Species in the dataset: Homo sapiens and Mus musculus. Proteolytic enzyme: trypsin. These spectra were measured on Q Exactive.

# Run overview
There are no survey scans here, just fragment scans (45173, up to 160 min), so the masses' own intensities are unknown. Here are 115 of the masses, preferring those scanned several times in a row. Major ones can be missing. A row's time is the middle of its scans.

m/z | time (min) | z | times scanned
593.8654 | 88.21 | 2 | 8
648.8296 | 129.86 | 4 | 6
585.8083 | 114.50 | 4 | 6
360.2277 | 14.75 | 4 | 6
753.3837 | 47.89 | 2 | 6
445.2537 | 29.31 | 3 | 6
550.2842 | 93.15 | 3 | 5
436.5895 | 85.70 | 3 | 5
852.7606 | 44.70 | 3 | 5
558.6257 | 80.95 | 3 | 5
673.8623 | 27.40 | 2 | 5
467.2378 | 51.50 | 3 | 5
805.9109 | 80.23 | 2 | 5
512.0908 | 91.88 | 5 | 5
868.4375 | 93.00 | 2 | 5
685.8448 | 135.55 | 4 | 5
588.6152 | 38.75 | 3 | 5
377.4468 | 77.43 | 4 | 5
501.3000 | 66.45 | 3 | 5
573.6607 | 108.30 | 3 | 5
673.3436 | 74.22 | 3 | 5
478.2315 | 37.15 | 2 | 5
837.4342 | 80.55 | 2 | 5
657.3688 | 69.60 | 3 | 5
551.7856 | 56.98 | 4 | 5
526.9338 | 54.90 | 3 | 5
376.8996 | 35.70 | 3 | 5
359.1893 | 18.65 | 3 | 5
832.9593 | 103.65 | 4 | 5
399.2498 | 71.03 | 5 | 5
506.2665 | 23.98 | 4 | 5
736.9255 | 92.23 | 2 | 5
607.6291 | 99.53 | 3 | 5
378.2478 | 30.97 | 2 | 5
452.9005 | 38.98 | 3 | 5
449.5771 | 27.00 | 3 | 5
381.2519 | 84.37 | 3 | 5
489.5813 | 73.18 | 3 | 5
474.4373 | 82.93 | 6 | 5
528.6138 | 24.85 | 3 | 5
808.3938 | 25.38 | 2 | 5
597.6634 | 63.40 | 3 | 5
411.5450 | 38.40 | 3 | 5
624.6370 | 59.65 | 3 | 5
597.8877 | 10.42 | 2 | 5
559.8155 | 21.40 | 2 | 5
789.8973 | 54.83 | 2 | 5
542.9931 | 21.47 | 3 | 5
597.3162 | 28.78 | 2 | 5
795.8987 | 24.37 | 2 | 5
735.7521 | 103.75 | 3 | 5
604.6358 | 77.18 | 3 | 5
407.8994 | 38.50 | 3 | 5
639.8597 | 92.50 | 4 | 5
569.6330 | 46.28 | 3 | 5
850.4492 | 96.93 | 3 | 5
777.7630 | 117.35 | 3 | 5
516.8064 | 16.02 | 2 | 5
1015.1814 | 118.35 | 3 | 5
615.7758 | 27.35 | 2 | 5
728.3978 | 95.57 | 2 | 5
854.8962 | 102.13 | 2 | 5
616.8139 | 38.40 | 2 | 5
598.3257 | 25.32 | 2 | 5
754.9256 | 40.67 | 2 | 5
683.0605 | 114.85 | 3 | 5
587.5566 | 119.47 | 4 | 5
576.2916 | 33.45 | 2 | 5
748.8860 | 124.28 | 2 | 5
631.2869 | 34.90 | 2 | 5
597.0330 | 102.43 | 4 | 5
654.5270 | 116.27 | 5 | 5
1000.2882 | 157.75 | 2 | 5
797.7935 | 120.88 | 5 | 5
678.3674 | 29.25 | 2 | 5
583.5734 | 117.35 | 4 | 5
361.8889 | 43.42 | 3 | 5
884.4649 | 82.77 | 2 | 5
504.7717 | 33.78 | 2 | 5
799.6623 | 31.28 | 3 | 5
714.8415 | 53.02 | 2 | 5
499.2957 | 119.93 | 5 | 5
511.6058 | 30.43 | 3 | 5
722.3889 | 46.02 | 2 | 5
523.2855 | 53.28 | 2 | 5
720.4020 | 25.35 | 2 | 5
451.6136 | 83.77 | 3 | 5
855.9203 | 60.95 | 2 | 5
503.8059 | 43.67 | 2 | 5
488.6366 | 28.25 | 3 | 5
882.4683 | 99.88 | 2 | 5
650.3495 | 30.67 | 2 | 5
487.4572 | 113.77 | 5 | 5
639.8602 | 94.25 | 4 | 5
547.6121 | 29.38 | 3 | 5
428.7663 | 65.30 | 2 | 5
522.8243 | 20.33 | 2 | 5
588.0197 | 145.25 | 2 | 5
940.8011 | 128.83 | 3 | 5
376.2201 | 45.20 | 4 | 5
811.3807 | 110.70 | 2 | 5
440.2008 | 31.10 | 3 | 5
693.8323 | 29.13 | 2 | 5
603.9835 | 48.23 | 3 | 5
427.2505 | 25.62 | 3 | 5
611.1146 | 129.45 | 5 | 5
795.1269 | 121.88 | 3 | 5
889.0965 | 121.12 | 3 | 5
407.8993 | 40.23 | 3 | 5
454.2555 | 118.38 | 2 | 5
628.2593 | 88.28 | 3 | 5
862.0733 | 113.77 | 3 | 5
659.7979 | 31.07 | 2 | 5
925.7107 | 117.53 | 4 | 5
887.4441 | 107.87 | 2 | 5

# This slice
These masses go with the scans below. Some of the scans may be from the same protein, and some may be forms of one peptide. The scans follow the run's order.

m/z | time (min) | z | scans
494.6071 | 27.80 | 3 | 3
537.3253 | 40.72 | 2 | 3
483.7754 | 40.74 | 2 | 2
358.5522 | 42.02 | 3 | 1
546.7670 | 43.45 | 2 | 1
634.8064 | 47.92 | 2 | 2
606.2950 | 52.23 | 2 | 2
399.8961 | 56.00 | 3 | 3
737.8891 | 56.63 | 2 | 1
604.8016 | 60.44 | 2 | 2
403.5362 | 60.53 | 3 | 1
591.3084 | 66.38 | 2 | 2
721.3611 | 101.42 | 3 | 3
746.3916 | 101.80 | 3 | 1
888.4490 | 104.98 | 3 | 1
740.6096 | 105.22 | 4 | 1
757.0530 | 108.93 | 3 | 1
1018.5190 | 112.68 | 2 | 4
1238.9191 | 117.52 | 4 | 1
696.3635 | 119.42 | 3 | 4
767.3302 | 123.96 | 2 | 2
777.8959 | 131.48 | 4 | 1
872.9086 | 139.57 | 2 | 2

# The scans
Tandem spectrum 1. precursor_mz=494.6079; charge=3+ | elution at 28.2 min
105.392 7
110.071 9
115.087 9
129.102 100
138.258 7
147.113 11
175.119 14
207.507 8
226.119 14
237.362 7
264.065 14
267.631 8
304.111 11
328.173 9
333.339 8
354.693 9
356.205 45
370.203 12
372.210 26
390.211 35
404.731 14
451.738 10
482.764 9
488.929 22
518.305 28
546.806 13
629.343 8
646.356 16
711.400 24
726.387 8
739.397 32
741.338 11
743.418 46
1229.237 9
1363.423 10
Explained peaks: y1 = 175.119, y4 = 390.211, y5 = 518.305, y6 = 646.356, y7 = 743.418, y7^2+ = 372.210, b4 = 328.173, b7 = 739.397, b7^2+ = 370.203, b9^2+ = 482.764, b10^2+ = 546.806, y6-NH3 = 629.343, y7-NH3 = 726.387, a7 = 711.400, precursor-NH3^3+ = 488.929, internal PQ = 226.119
Peptide call: GGGRKPWPQKGTGR 0.90

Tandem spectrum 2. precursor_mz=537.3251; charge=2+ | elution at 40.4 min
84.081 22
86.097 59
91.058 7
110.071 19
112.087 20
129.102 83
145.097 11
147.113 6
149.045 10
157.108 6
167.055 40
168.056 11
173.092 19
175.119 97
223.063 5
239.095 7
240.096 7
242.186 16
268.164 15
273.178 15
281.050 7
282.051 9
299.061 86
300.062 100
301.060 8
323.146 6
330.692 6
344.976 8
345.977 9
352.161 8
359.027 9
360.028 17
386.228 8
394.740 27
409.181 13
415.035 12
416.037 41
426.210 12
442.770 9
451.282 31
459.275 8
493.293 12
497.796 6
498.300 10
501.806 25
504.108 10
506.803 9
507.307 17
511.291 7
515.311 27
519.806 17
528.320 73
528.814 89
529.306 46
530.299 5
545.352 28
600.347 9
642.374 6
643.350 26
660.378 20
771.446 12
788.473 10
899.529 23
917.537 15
Explained peaks: y1 = 175.119, y4 = 545.352, y4^2+ = 273.178, y5 = 660.378, y5^2+ = 330.692, y6 = 788.473, y6^2+ = 394.740, y7^2+ = 451.282, b2 = 173.092, b8 = 899.529, y1-H2O = 157.108, y5-H2O = 642.374, y5-NH3 = 643.350, y6-NH3 = 771.446, y6-NH3^2+ = 386.228, y7-NH3^2+ = 442.770, b3-H2O = 268.164, b5-H2O = 511.291, a2 = 145.097, precursor-H2O^2+ = 528.320, precursor-NH3^2+ = 528.814, internal LK = 242.186, imm K-NH3 = 84.081, imm L/I = 86.097, imm R-NH3 = 112.087
Peptide call: TALKDTLRR 0.70

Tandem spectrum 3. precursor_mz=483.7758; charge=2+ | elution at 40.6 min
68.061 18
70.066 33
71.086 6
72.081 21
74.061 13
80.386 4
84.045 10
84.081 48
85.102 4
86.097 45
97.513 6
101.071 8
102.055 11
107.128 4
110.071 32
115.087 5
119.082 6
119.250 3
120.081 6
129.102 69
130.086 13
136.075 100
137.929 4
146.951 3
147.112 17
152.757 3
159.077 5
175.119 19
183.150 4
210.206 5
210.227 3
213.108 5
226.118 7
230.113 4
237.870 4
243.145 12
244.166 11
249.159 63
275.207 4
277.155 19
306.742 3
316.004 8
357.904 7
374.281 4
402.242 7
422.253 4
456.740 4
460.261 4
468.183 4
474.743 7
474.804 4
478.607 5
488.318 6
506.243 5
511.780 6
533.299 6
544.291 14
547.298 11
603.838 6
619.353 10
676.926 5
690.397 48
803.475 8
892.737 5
Explained peaks: y1 = 147.112, y3 = 374.281, y4 = 488.318, y5 = 619.353, y6 = 690.397, y7 = 803.475, y7^2+ = 402.242, b2 = 277.155, y1-H2O = 129.102, y1-NH3 = 130.086, a2 = 249.159, internal NK = 243.145, imm V = 72.081, imm K-NH3 = 84.081, imm L/I = 86.097, imm Y = 136.075
Peptide call: YLAMNKVK 0.98

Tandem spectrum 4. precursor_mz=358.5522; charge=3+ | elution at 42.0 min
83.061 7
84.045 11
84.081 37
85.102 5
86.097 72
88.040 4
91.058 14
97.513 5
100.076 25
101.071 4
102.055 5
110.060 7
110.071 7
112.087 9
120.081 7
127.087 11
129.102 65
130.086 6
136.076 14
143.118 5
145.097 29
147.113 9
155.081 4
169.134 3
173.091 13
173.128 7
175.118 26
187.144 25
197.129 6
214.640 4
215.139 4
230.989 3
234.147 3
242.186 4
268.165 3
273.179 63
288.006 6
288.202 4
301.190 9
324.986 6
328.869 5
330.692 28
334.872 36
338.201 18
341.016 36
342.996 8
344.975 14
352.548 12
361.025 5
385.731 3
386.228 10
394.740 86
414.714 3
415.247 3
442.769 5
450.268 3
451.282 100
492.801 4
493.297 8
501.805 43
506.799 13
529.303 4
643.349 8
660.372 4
Explained peaks: y1 = 175.118, y4^2+ = 273.179, y6^2+ = 394.740, y7^2+ = 451.282, y7^3+ = 301.190, b2 = 173.091, b8^2+ = 450.268, y6-H2O^2+ = 385.731, y6-NH3^2+ = 386.228, y7-NH3^2+ = 442.769, b2-H2O = 155.081, b3-H2O = 268.165, a2 = 145.097, precursor-H2O^3+ = 352.548, internal TL-CO = 187.144, internal TL-H2O = 197.129, internal TL = 215.139, imm K-NH3 = 84.081, imm L/I = 86.097, imm D = 88.040, imm R-NH3 = 112.087
Peptide call: TALDKTLRR 0.40; alternatively TALKDTLRR 0.40
These differ by one swap of neighbours.

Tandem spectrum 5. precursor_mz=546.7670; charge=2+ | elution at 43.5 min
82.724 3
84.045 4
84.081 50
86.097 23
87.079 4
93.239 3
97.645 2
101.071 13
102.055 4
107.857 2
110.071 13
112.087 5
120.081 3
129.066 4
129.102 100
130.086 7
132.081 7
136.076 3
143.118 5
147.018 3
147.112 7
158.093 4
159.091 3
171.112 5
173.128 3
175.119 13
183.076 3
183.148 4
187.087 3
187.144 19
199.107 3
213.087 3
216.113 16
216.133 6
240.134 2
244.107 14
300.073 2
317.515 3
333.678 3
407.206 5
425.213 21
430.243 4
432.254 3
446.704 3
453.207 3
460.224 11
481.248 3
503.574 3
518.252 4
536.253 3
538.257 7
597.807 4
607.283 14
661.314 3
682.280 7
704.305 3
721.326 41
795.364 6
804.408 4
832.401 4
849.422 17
Explained peaks: y1 = 175.119, y3 = 407.206, y4 = 536.253, y5 = 607.283, y6 = 721.326, y7 = 849.422, y7^2+ = 425.213, y8^2+ = 518.252, b2 = 244.107, y1-NH3 = 158.093, y6-NH3 = 704.305, y7-NH3 = 832.401, a2 = 216.113, precursor-NH3^2+ = 538.257, imm E-H2O = 84.045, imm K-NH3 = 84.081, imm E = 102.055, imm R-NH3 = 112.087, imm W = 159.091
Peptide call: GWKNAEMTR 0.99

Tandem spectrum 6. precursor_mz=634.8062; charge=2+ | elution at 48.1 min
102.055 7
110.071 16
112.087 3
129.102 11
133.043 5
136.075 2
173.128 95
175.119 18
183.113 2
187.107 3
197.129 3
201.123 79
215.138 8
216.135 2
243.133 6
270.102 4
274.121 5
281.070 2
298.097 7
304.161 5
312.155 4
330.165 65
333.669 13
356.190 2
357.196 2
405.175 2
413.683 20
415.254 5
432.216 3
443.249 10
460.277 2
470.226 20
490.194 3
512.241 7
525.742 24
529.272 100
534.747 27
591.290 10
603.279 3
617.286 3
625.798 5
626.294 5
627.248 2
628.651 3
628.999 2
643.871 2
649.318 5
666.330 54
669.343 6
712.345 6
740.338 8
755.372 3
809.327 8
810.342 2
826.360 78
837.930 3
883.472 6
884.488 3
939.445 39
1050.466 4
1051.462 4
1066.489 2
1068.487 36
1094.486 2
Explained peaks: y1 = 175.119, y2 = 304.161, y3 = 432.216, y4 = 529.272, y5 = 666.330, y5^2+ = 333.669, y6 = 826.360, y6^2+ = 413.683, y7 = 939.445, y7^2+ = 470.226, y8 = 1068.487, y8^2+ = 534.747, y9^2+ = 591.290, b2 = 201.123, b3 = 330.165, b4 = 443.249, b5 = 603.279, b6 = 740.338, b9 = 1094.486, y4-NH3 = 512.241, y6-NH3 = 809.327, y6-NH3^2+ = 405.175, y8-NH3 = 1051.462, y8-H2O^2+ = 525.742, b2-H2O = 183.113, b3-H2O = 312.155, a2 = 173.128, a4 = 415.254, a6 = 712.345, a9 = 1066.489, precursor-H2O^2+ = 625.798, precursor-NH3^2+ = 626.294, internal LE-CO = 215.138, internal LE = 243.133, internal C[+57.0215]H-CO = 270.102, internal IC[+57.0215] = 274.121, internal C[+57.0215]H = 298.097, imm E = 102.055, imm H = 110.071, imm R-NH3 = 112.087, imm C(cam) = 133.043
Peptide call: SLEIC[+57.0215]HPQER 0.99

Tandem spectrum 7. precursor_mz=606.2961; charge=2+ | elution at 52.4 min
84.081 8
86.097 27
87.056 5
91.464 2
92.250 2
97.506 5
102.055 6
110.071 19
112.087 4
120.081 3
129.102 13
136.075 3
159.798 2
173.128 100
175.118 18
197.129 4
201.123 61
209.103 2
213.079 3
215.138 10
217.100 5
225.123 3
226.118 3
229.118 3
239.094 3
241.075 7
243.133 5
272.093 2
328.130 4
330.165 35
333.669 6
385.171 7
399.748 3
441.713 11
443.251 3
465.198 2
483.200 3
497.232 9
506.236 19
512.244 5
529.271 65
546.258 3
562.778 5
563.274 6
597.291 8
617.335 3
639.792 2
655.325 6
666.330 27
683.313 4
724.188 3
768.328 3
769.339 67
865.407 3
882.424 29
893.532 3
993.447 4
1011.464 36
Compared with scan 6, this peptide measures about 57.02 Da lighter. Recurring here: that scan's b2, b3, b4, y1, y4, y5 and y5^2+. Moved by the same mass, divided by the ion's charge: scan 6's b5 to 546.258, b6 to 683.313, y6 to 769.339, y6^2+ to 385.171, y7 to 882.424.
Explained peaks: y1 = 175.118, y4 = 529.271, y5 = 666.330, y5^2+ = 333.669, y6 = 769.339, y6^2+ = 385.171, y7 = 882.424, y7^2+ = 441.713, y8 = 1011.464, y8^2+ = 506.236, y9^2+ = 562.778, b2 = 201.123, b3 = 330.165, b4 = 443.251, b5 = 546.258, b6 = 683.313, y4-NH3 = 512.244, y8-H2O = 993.447, y8-H2O^2+ = 497.232, a2 = 173.128, a6 = 655.325, precursor-H2O^2+ = 597.291, internal CH-CO = 213.079, internal LE-CO = 215.138, internal IC = 217.100, internal LE-H2O = 225.123, internal PQ = 226.118, internal CH = 241.075, internal LE = 243.133, internal EICH = 483.200, imm L/I = 86.097, imm E = 102.055, imm H = 110.071, imm R-NH3 = 112.087
Peptide call: SLEICHPQER 0.99

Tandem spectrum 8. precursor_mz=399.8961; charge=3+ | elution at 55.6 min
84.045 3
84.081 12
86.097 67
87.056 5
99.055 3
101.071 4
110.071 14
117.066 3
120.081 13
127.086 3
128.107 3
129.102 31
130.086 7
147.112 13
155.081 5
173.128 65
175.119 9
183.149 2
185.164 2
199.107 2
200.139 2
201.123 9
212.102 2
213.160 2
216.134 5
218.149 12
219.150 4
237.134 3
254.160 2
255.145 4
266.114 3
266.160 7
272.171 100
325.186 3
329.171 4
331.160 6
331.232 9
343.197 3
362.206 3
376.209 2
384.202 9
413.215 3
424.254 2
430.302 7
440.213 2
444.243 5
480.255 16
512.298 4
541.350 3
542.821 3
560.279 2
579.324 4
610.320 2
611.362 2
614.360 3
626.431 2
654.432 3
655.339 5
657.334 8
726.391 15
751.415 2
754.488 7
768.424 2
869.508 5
Explained peaks: y1 = 175.119, y2 = 272.171, y5 = 614.360, y6 = 751.415, y6^2+ = 376.209, b2 = 201.123, y2-H2O = 254.160, y2-NH3 = 255.145, a2 = 173.128, internal VH = 237.134, internal HK = 266.160, internal KVD = 343.197, internal FVH = 384.202, internal HKVD = 480.255, internal FVHK = 512.298, imm K-NH3 = 84.081, imm L/I = 86.097, imm H = 110.071, imm F = 120.081
Peptide call: SLFVHKVDPR 0.98
Probably mixed in: LSKDPNIVIAK (3+, m/z 399.91): y1 = 147.112, y2 = 218.149, y3 = 331.232, y4 = 430.302, b4 = 444.243, b6 = 655.339, b7 = 768.424, y8 = 869.508

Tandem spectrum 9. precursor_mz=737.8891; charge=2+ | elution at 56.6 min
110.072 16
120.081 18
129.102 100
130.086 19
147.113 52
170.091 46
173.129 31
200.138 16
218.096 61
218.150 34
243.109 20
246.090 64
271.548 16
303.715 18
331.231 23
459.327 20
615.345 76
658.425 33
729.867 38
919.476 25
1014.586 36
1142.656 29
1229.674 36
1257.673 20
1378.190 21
Explained peaks: y1 = 147.113, y2 = 218.150, y3 = 331.231, y4 = 459.327, y6 = 658.425, y9 = 1014.586, y10 = 1142.656, y11 = 1229.674, y11^2+ = 615.345, b2 = 246.090, y1-H2O = 129.102, y1-NH3 = 130.086, y2-H2O = 200.138, a2 = 218.096
Peptide call: NMSQEQVAQKLAK 0.99

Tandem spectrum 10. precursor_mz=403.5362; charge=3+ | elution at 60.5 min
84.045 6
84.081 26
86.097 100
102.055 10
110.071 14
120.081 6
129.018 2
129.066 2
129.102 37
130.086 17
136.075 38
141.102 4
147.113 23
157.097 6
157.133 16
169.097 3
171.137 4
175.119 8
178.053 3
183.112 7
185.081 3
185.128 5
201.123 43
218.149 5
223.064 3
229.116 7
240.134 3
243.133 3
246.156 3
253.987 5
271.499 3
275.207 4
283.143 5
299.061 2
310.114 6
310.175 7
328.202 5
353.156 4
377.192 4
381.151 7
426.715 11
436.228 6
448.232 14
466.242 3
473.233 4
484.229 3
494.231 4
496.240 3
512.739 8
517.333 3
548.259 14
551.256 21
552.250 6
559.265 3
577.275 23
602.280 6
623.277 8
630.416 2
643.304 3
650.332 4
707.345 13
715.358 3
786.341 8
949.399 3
Explained peaks: y1 = 147.113, y2 = 310.175, y3 = 473.233, y4 = 602.280, y5 = 715.358, y6^2+ = 426.715, y7^2+ = 484.229, y8^2+ = 512.739, y9^2+ = 548.259, b2 = 185.128, b5 = 494.231, y1-H2O = 129.102, y1-NH3 = 130.086, a2 = 157.133, a5 = 466.242, internal AG = 129.066, internal IE = 243.133, internal GDH = 310.114, internal AGDH = 381.151, imm E-H2O = 84.045, imm K-NH3 = 84.081, imm L/I = 86.097, imm E = 102.055, imm H = 110.071, imm Y = 136.075
Peptide call: LAGDHIEYYK 0.99

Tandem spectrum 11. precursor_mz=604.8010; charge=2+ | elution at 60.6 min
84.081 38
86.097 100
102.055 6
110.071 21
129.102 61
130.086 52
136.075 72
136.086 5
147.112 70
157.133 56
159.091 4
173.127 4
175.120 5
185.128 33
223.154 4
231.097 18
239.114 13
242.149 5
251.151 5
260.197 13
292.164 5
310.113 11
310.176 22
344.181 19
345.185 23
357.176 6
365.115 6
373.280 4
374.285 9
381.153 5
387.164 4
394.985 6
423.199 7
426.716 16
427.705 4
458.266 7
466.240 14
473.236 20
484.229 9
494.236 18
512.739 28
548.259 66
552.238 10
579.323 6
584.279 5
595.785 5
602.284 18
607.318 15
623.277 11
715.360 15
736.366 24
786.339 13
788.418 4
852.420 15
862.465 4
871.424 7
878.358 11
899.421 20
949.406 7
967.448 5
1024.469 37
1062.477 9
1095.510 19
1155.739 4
Same neutral mass as scan 10, in a different charge state and at about the same time. The peaks in common include scan 10's y2, y3, y4, y5, y6^2+, y7^2+, y8^2+ and y9^2+.
Explained peaks: y1 = 147.112, y2 = 310.176, y3 = 473.236, y4 = 602.284, y5 = 715.360, y6 = 852.420, y6^2+ = 426.716, y7 = 967.448, y7^2+ = 484.229, y8 = 1024.469, y8^2+ = 512.739, y9 = 1095.510, y9^2+ = 548.259, b2 = 185.128, b3 = 242.149, b4 = 357.176, b5 = 494.236, b6 = 607.318, b7 = 736.366, b8 = 899.421, b9 = 1062.477, y1-H2O = 129.102, y1-NH3 = 130.086, y2-H2O = 292.164, y4-H2O = 584.279, a2 = 157.133, a5 = 466.240, a6 = 579.323, a8 = 871.424, precursor-H2O^2+ = 595.785, internal HI-CO = 223.154, internal HI = 251.151, internal GDH = 310.113, internal AGDH = 381.153, internal GDHI = 423.199, imm K-NH3 = 84.081, imm L/I = 86.097, imm E = 102.055, imm H = 110.071, imm Y = 136.075
Peptide call: LAGDHIEYYK 0.99

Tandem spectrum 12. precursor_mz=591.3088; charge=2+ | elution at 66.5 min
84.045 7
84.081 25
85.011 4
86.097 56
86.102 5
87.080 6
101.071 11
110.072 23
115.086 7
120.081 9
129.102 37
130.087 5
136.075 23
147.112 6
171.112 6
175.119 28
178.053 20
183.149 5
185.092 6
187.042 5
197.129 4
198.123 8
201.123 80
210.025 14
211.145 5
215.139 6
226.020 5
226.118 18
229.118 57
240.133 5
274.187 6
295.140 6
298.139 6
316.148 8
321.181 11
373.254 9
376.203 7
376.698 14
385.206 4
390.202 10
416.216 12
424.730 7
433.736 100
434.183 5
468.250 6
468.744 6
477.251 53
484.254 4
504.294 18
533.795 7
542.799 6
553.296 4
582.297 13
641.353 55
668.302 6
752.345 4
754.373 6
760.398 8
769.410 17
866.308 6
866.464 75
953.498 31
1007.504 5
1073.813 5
Explained peaks: y1 = 175.119, y2 = 274.187, y3 = 373.254, y4 = 504.294, y5 = 641.353, y5^2+ = 321.181, y6 = 769.410, y6^2+ = 385.206, y7 = 866.464, y7^2+ = 433.736, y8 = 953.498, y8^2+ = 477.251, y9^2+ = 533.795, b2 = 229.118, b3 = 316.148, b9 = 1007.504, y6-NH3^2+ = 376.698, y8-H2O^2+ = 468.250, y8-NH3^2+ = 468.744, b3-H2O = 298.139, a2 = 201.123, precursor-H2O^2+ = 582.297, internal SP = 185.092, internal PQ-CO = 198.123, internal PQ = 226.118, imm Q-NH3 = 84.045, imm L/I = 86.097, imm Q = 101.071, imm H = 110.072
Peptide call: DLSPQHMVVR 0.99

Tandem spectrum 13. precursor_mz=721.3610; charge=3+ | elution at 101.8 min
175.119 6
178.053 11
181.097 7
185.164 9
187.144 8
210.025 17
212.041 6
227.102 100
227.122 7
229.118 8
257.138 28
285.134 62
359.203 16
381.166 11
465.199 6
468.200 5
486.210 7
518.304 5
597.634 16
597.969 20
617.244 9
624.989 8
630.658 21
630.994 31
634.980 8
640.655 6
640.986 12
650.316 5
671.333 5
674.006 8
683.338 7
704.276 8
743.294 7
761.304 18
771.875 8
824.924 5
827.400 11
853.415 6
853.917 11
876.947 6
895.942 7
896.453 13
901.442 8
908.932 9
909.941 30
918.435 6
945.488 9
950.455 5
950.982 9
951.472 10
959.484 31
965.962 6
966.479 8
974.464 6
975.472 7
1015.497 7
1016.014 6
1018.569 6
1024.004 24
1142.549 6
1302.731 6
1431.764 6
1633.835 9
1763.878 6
Explained peaks: y16 = 1763.878, b2 = 285.134, b4 = 486.210, b5 = 617.244, b6 = 704.276, b7 = 761.304, b9^2+ = 465.199, b12^2+ = 650.316, b14^2+ = 771.875, b15^2+ = 853.415, b16^2+ = 909.941, b17^2+ = 959.484, b18^2+ = 1024.004, y2-H2O = 227.102, b3-H2O = 381.166, b4-H2O = 468.200, b7-H2O = 743.294, b16-NH3^2+ = 901.442, b17-NH3^2+ = 950.982, b18-NH3^2+ = 1015.497, a2 = 257.138, internal VE = 229.118, b15^2+ M+1 = 853.917
Peptide call: HFNSMSGPATLRKDYLVEP 0.99

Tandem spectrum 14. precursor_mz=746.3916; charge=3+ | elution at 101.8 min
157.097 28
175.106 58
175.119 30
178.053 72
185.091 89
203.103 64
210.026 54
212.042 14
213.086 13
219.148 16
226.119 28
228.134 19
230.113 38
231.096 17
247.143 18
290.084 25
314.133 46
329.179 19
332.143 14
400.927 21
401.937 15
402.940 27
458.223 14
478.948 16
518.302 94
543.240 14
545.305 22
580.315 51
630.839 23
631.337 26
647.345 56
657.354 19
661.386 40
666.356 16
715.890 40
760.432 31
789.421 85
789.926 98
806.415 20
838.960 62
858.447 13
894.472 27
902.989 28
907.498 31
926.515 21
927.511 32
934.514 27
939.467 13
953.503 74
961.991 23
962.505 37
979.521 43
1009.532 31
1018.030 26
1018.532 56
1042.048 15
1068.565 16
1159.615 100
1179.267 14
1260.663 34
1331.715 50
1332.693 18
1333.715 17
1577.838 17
Explained peaks: y1 = 175.119, y4 = 545.305, y6 = 806.415, y7 = 934.514, y9 = 1159.615, y9^2+ = 580.315, y10 = 1260.663, y10^2+ = 630.839, y11 = 1331.715, y11^2+ = 666.356, y12^2+ = 715.890, y13 = 1577.838, y13^2+ = 789.421, y14^2+ = 838.960, y15^2+ = 902.989, y16^2+ = 953.503, y17^2+ = 1018.030, y18^2+ = 1068.565, b2 = 203.103, b3 = 332.143, y11-H2O^2+ = 657.354, y17-NH3^2+ = 1009.532, b2-H2O = 185.091, b3-H2O = 314.133, b5-H2O = 543.240, b16-H2O^2+ = 894.472, a2 = 175.106, internal TE-H2O = 213.086, internal VF-CO = 219.148, internal PQ = 226.119, internal QV = 228.134, internal TQ = 230.113, internal TE = 231.096, internal VF = 247.143, internal TQV = 329.179, internal ETQV = 458.223, y10^2+ M+1 = 631.337, y13^2+ M+1 = 789.926, y17^2+ M+1 = 1018.532
Peptide call: TTETQVFVATPQKNFLQER 0.99

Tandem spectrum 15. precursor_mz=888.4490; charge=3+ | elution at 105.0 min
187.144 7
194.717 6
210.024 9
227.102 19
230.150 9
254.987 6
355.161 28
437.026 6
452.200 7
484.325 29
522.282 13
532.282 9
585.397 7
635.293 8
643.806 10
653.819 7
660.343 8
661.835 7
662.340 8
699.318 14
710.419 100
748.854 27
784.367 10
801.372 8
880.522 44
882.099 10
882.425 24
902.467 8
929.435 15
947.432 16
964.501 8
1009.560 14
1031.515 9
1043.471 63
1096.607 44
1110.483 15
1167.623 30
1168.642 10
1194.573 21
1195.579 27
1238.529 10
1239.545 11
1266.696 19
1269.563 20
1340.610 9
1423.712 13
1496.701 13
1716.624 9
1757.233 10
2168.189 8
Explained peaks: y4 = 484.325, y6 = 710.419, y8 = 880.522, y9 = 1009.560, y10 = 1096.607, y11 = 1167.623, y12 = 1266.696, b9 = 929.435, b10 = 1043.471, b12 = 1269.563, b12^2+ = 635.293, b13^2+ = 699.318, b14 = 1496.701, b14^2+ = 748.854, b15^2+ = 784.367, internal PE = 227.102, internal PEQ = 355.161
Peptide call: AEEAARATENPEQVASEGLPEPVLR 0.90

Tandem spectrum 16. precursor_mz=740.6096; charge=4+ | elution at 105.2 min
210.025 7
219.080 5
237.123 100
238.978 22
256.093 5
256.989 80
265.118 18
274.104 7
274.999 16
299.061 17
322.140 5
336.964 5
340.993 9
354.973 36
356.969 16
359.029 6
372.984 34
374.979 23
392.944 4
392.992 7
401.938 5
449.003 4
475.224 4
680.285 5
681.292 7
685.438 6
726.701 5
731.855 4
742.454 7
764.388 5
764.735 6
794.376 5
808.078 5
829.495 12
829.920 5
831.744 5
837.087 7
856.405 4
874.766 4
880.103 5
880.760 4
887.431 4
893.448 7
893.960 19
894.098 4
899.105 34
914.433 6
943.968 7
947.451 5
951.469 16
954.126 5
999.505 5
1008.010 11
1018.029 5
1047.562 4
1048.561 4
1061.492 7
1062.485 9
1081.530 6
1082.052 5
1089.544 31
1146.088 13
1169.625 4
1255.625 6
Explained peaks: y6 = 685.438, y7 = 742.454, y8 = 829.495, y10 = 1047.562, y16^2+ = 893.960, y17^2+ = 951.469, y18^2+ = 1008.010, y19^2+ = 1089.544, y19^3+ = 726.701, y20^2+ = 1146.088, y20^3+ = 764.388, y21^3+ = 808.078, y22^3+ = 837.087, y23^3+ = 880.103, y24^3+ = 899.105, b2 = 265.118, b3 = 322.140, y18-NH3^2+ = 999.505, a2 = 237.123, internal SM = 219.080, internal GES-H2O = 256.093, internal GES = 274.104, y10 M+1 = 1048.561
Peptide call: TYGESMLYLDGQRHFNSMSGPATLRK 0.99

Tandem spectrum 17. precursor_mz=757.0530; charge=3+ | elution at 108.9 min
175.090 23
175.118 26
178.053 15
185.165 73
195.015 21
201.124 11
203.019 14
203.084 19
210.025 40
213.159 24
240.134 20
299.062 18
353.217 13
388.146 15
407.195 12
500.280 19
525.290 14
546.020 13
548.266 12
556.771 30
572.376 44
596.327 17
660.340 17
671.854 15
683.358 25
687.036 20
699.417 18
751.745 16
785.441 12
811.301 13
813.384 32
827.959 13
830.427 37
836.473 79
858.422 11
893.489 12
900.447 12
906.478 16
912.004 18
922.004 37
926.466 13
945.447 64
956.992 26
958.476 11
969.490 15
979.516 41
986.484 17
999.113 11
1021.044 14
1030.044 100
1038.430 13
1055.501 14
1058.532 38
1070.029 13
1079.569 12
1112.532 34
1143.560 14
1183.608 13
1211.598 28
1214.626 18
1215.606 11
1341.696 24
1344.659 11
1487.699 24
Explained peaks: y1 = 175.118, y5 = 525.290, y6 = 596.327, y7 = 683.358, y8 = 830.427, y9 = 945.447, y10 = 1058.532, y12 = 1214.626, b8 = 813.384, b8^2+ = 407.195, b9 = 926.466, b10 = 1055.501, b11 = 1112.532, b11^2+ = 556.771, b12 = 1211.598, a12 = 1183.608
Peptide call: QSRPGTADLEGVIDFSAAHAAR 0.90

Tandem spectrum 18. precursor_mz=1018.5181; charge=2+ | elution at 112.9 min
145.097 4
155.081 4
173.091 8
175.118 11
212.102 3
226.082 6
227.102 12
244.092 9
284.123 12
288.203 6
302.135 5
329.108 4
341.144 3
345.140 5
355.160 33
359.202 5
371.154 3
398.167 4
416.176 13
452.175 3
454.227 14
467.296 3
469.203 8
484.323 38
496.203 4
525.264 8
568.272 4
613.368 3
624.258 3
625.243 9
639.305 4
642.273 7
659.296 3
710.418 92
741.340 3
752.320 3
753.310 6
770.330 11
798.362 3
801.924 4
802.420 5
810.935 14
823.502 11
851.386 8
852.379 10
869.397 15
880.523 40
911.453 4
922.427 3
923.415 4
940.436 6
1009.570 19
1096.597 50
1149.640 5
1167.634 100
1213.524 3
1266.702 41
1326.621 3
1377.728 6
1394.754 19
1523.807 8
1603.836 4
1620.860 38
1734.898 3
Against scan 15, this peptide measures about 627.30 Da lighter. The peaks in common include scan 15's y4, y6, y8, y9, y10, y11 and y12. Moved by the same mass: that scan's b9 to 302.135 (b3 here), b10 to 416.176 (b4 here), b12 to 642.273 (b6 here), b14 to 869.397 (b8 here).
Explained peaks: y1 = 175.118, y2 = 288.203, y4 = 484.323, y5 = 613.368, y6 = 710.418, y7 = 823.502, y8 = 880.523, y9 = 1009.570, y10 = 1096.597, y11 = 1167.634, y12 = 1266.702, y13 = 1394.754, y14 = 1523.807, y15 = 1620.860, y15^2+ = 810.935, y16 = 1734.898, b2 = 173.091, b3 = 302.135, b4 = 416.176, b6 = 642.273, b7 = 770.330, b8 = 869.397, b9 = 940.436, b12 = 1213.524, b13 = 1326.621, y4-NH3 = 467.296, y13-NH3 = 1377.728, y15-NH3 = 1603.836, y15-H2O^2+ = 801.924, y15-NH3^2+ = 802.420, b2-H2O = 155.081, b3-H2O = 284.123, b4-H2O = 398.167, b5-NH3 = 496.203, b6-H2O = 624.258, b6-NH3 = 625.243, b7-H2O = 752.320, b7-NH3 = 753.310, b8-H2O = 851.386, b8-NH3 = 852.379, b9-H2O = 922.427, b9-NH3 = 923.415, a2 = 145.097, internal NP = 212.102, internal EN-H2O = 226.082, internal PE = 227.102, internal EN = 244.092, internal ENP = 341.144, internal TEN = 345.140, internal PEQ = 355.160, internal PEQV = 454.227, internal NPEQ = 469.203, internal PEQVA = 525.264
Peptide call: ATENPEQVASEGLPEPVLR 0.99

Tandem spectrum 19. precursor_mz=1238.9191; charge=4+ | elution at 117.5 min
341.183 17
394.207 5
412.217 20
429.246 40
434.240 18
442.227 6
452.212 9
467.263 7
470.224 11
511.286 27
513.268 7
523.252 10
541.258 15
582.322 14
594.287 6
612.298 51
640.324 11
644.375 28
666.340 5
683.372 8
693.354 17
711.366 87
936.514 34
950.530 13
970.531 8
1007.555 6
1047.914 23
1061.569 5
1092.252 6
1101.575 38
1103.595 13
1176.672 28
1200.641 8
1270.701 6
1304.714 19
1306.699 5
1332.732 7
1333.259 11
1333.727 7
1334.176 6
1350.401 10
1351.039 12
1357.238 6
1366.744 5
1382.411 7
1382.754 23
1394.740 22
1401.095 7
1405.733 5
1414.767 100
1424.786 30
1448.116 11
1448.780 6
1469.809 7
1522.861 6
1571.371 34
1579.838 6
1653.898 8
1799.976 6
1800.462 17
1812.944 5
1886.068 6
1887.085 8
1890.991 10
Explained peaks: no assignments
Peptide call: none found

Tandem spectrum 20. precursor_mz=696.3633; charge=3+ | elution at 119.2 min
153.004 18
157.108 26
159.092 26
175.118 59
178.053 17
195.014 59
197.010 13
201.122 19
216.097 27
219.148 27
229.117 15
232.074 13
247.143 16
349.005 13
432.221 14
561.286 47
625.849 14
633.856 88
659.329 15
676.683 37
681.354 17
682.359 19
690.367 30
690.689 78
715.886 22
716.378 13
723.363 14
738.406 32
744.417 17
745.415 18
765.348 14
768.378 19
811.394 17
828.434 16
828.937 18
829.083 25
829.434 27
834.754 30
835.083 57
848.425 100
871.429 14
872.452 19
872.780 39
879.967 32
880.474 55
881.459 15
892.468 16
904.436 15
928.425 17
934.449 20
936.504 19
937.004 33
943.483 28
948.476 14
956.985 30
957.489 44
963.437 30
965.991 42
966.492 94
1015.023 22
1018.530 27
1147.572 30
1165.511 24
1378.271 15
Explained peaks: y1 = 175.118, y3 = 432.221, y6 = 765.348, y9^2+ = 561.286, y12^2+ = 768.378, y16^2+ = 965.991, b6 = 738.406, b12^2+ = 690.367, b14^2+ = 828.434, b15^2+ = 892.468, b16^2+ = 956.985, y1-H2O = 157.108, y7-NH3 = 904.436, y16-NH3^2+ = 957.489, b16-NH3^2+ = 948.476, precursor-NH3^3+ = 690.689, imm W = 159.092, b14^2+ M+1 = 828.937, b14^2+ M+2 = 829.434, y16^2+ M+1 = 966.492
Peptide call: RPVQAWVESLRGFEQER 0.99

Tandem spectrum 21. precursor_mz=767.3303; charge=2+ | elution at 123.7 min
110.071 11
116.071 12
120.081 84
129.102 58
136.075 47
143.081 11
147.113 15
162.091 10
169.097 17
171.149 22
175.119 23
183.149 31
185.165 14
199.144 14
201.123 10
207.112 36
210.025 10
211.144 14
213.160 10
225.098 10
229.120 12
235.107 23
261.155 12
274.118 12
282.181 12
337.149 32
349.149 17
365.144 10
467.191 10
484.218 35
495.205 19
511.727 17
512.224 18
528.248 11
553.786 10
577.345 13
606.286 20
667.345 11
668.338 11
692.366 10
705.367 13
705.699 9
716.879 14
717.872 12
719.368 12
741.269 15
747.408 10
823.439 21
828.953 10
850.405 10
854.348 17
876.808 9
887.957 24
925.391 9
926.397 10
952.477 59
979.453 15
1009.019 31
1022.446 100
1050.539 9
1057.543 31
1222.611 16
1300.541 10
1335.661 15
Explained peaks: y1 = 147.113, y2 = 261.155, y4 = 495.205, y6 = 741.269, y7 = 854.348, y8 = 925.391, y9 = 1022.446, y9^2+ = 511.727, b2 = 235.107, b4 = 349.149, y1-H2O = 129.102, b3-H2O = 274.118, a2 = 207.112, internal PAL = 282.181, internal SGGY = 365.144, internal PALMD = 528.248, imm F = 120.081, imm Y = 136.075, y9^2+ M+1 = 512.224, y8 M+1 = 926.397
Peptide call: FSGGYPALMDCMNK 0.99

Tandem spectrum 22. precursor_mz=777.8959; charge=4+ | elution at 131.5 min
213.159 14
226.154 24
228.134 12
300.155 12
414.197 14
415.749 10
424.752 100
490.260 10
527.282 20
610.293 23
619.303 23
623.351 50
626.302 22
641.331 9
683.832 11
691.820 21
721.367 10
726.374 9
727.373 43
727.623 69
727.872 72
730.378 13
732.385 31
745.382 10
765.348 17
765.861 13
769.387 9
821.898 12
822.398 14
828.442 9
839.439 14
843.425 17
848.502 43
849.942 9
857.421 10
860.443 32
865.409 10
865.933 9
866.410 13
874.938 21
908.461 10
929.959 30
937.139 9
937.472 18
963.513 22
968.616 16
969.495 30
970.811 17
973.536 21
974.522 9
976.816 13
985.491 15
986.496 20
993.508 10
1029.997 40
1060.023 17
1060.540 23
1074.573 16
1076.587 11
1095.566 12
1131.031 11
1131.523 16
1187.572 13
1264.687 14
Explained peaks: y5 = 623.351, y7 = 848.502, y7^2+ = 424.752, y11 = 1264.687, y14^2+ = 828.442, y16^3+ = 641.331, y24^3+ = 937.139, y25^3+ = 969.495, y25^4+ = 727.373, b11 = 1187.572, b20^2+ = 1131.031, y7-H2O^2+ = 415.749, y25^4+ M+1 = 727.623, y25^4+ M+2 = 727.872, y24^3+ M+1 = 937.472, b20^2+ M+1 = 1131.523
Peptide call: MAPSAEERTTIHEMFLSTLDPKTISFR 0.90

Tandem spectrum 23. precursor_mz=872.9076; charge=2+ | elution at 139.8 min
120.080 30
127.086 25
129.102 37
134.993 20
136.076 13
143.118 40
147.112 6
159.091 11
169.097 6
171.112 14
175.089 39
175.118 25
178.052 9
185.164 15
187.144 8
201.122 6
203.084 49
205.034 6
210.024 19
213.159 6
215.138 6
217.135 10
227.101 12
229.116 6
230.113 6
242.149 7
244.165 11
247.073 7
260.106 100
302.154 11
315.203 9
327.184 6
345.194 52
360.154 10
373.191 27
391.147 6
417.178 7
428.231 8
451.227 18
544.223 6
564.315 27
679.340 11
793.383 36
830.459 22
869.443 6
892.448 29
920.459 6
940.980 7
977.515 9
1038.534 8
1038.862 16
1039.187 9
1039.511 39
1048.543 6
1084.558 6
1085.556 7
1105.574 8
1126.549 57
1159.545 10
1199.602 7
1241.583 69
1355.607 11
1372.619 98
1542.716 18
Explained peaks: no assignments
Peptide call: unidentified

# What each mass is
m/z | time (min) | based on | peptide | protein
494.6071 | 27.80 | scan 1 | GGGRKPWPQKGTGR | MRPL4
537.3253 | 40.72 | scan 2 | TALKDTLRR (uncertain) | -
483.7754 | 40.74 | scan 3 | YLAMNKVK | HARS2
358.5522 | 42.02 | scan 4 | TALDKTLRR (only a guess) | Or8a1, if the peptide is right
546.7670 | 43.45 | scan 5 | GWKNAEMTR | OXA1L
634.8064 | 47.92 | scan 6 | SLEIC[+57.0215]HPQER | ACOT9
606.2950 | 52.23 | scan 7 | SLEICHPQER | ACOT9
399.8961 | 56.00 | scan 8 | SLFVHKVDPR | NIPSNAP1
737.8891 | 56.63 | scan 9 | NMSQEQVAQKLAK | EARS2
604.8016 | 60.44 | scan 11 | LAGDHIEYYK | OXA1L
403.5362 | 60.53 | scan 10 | LAGDHIEYYK | OXA1L
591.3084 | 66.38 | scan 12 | DLSPQHMVVR | HARS2
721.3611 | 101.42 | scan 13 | HFNSMSGPATLRKDYLVEP | ACOT9
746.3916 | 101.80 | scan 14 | TTETQVFVATPQKNFLQER | HARS2
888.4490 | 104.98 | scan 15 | AEEAARATENPEQVASEGLPEPVLR | MRPL4
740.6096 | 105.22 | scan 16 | TYGESMLYLDGQRHFNSMSGPATLRK | ACOT9
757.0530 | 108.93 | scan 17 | QSRPGTADLEGVIDFSAAHAAR | ALKBH1
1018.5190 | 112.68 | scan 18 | ATENPEQVASEGLPEPVLR | MRPL4
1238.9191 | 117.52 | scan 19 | unknown | -
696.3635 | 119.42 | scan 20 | RPVQAWVESLRGFEQER | MRPL4
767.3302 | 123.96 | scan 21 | FSGGYPALMDCMNK | NIPSNAP1
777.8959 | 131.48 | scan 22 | MAPSAEERTTIHEMFLSTLDPKTISFR | ACOT9
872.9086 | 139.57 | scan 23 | unknown | -

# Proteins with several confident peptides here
- Scans 1, 15, 18 and 20: 4 peptides of Large ribosomal subunit protein uL4m (MRPL4, Q9BYD3). These scans cover residues 25-49, 60-76 and 122-135 of its 311 residues.
- Scans 3, 12 and 14: 3 peptides of Histidine--tRNA ligase, mitochondrial (HARS2, P49590). These scans cover residues 65-74, 139-146 and 407-425 of its 506 residues.
- Scans 5, 10 and 11: 2 peptides of Mitochondrial inner membrane protein OXA1L (OXA1L, Q15070). These scans cover residues 188-197 and 368-376 of its 435 residues.
- Scans 6, 7, 13, 16 and 22: 4 peptides of Acyl-coenzyme A thioesterase 9, mitochondrial (ACOT9, Q9Y305). These scans cover residues 251-277, 295-304 and 408-439 of its 439 residues.
- Scans 8 and 21: 2 peptides of Protein NipSnap homolog 1 (NIPSNAP1, Q9BPW8). These scans cover residues 46-55 and 128-141 of its 284 residues.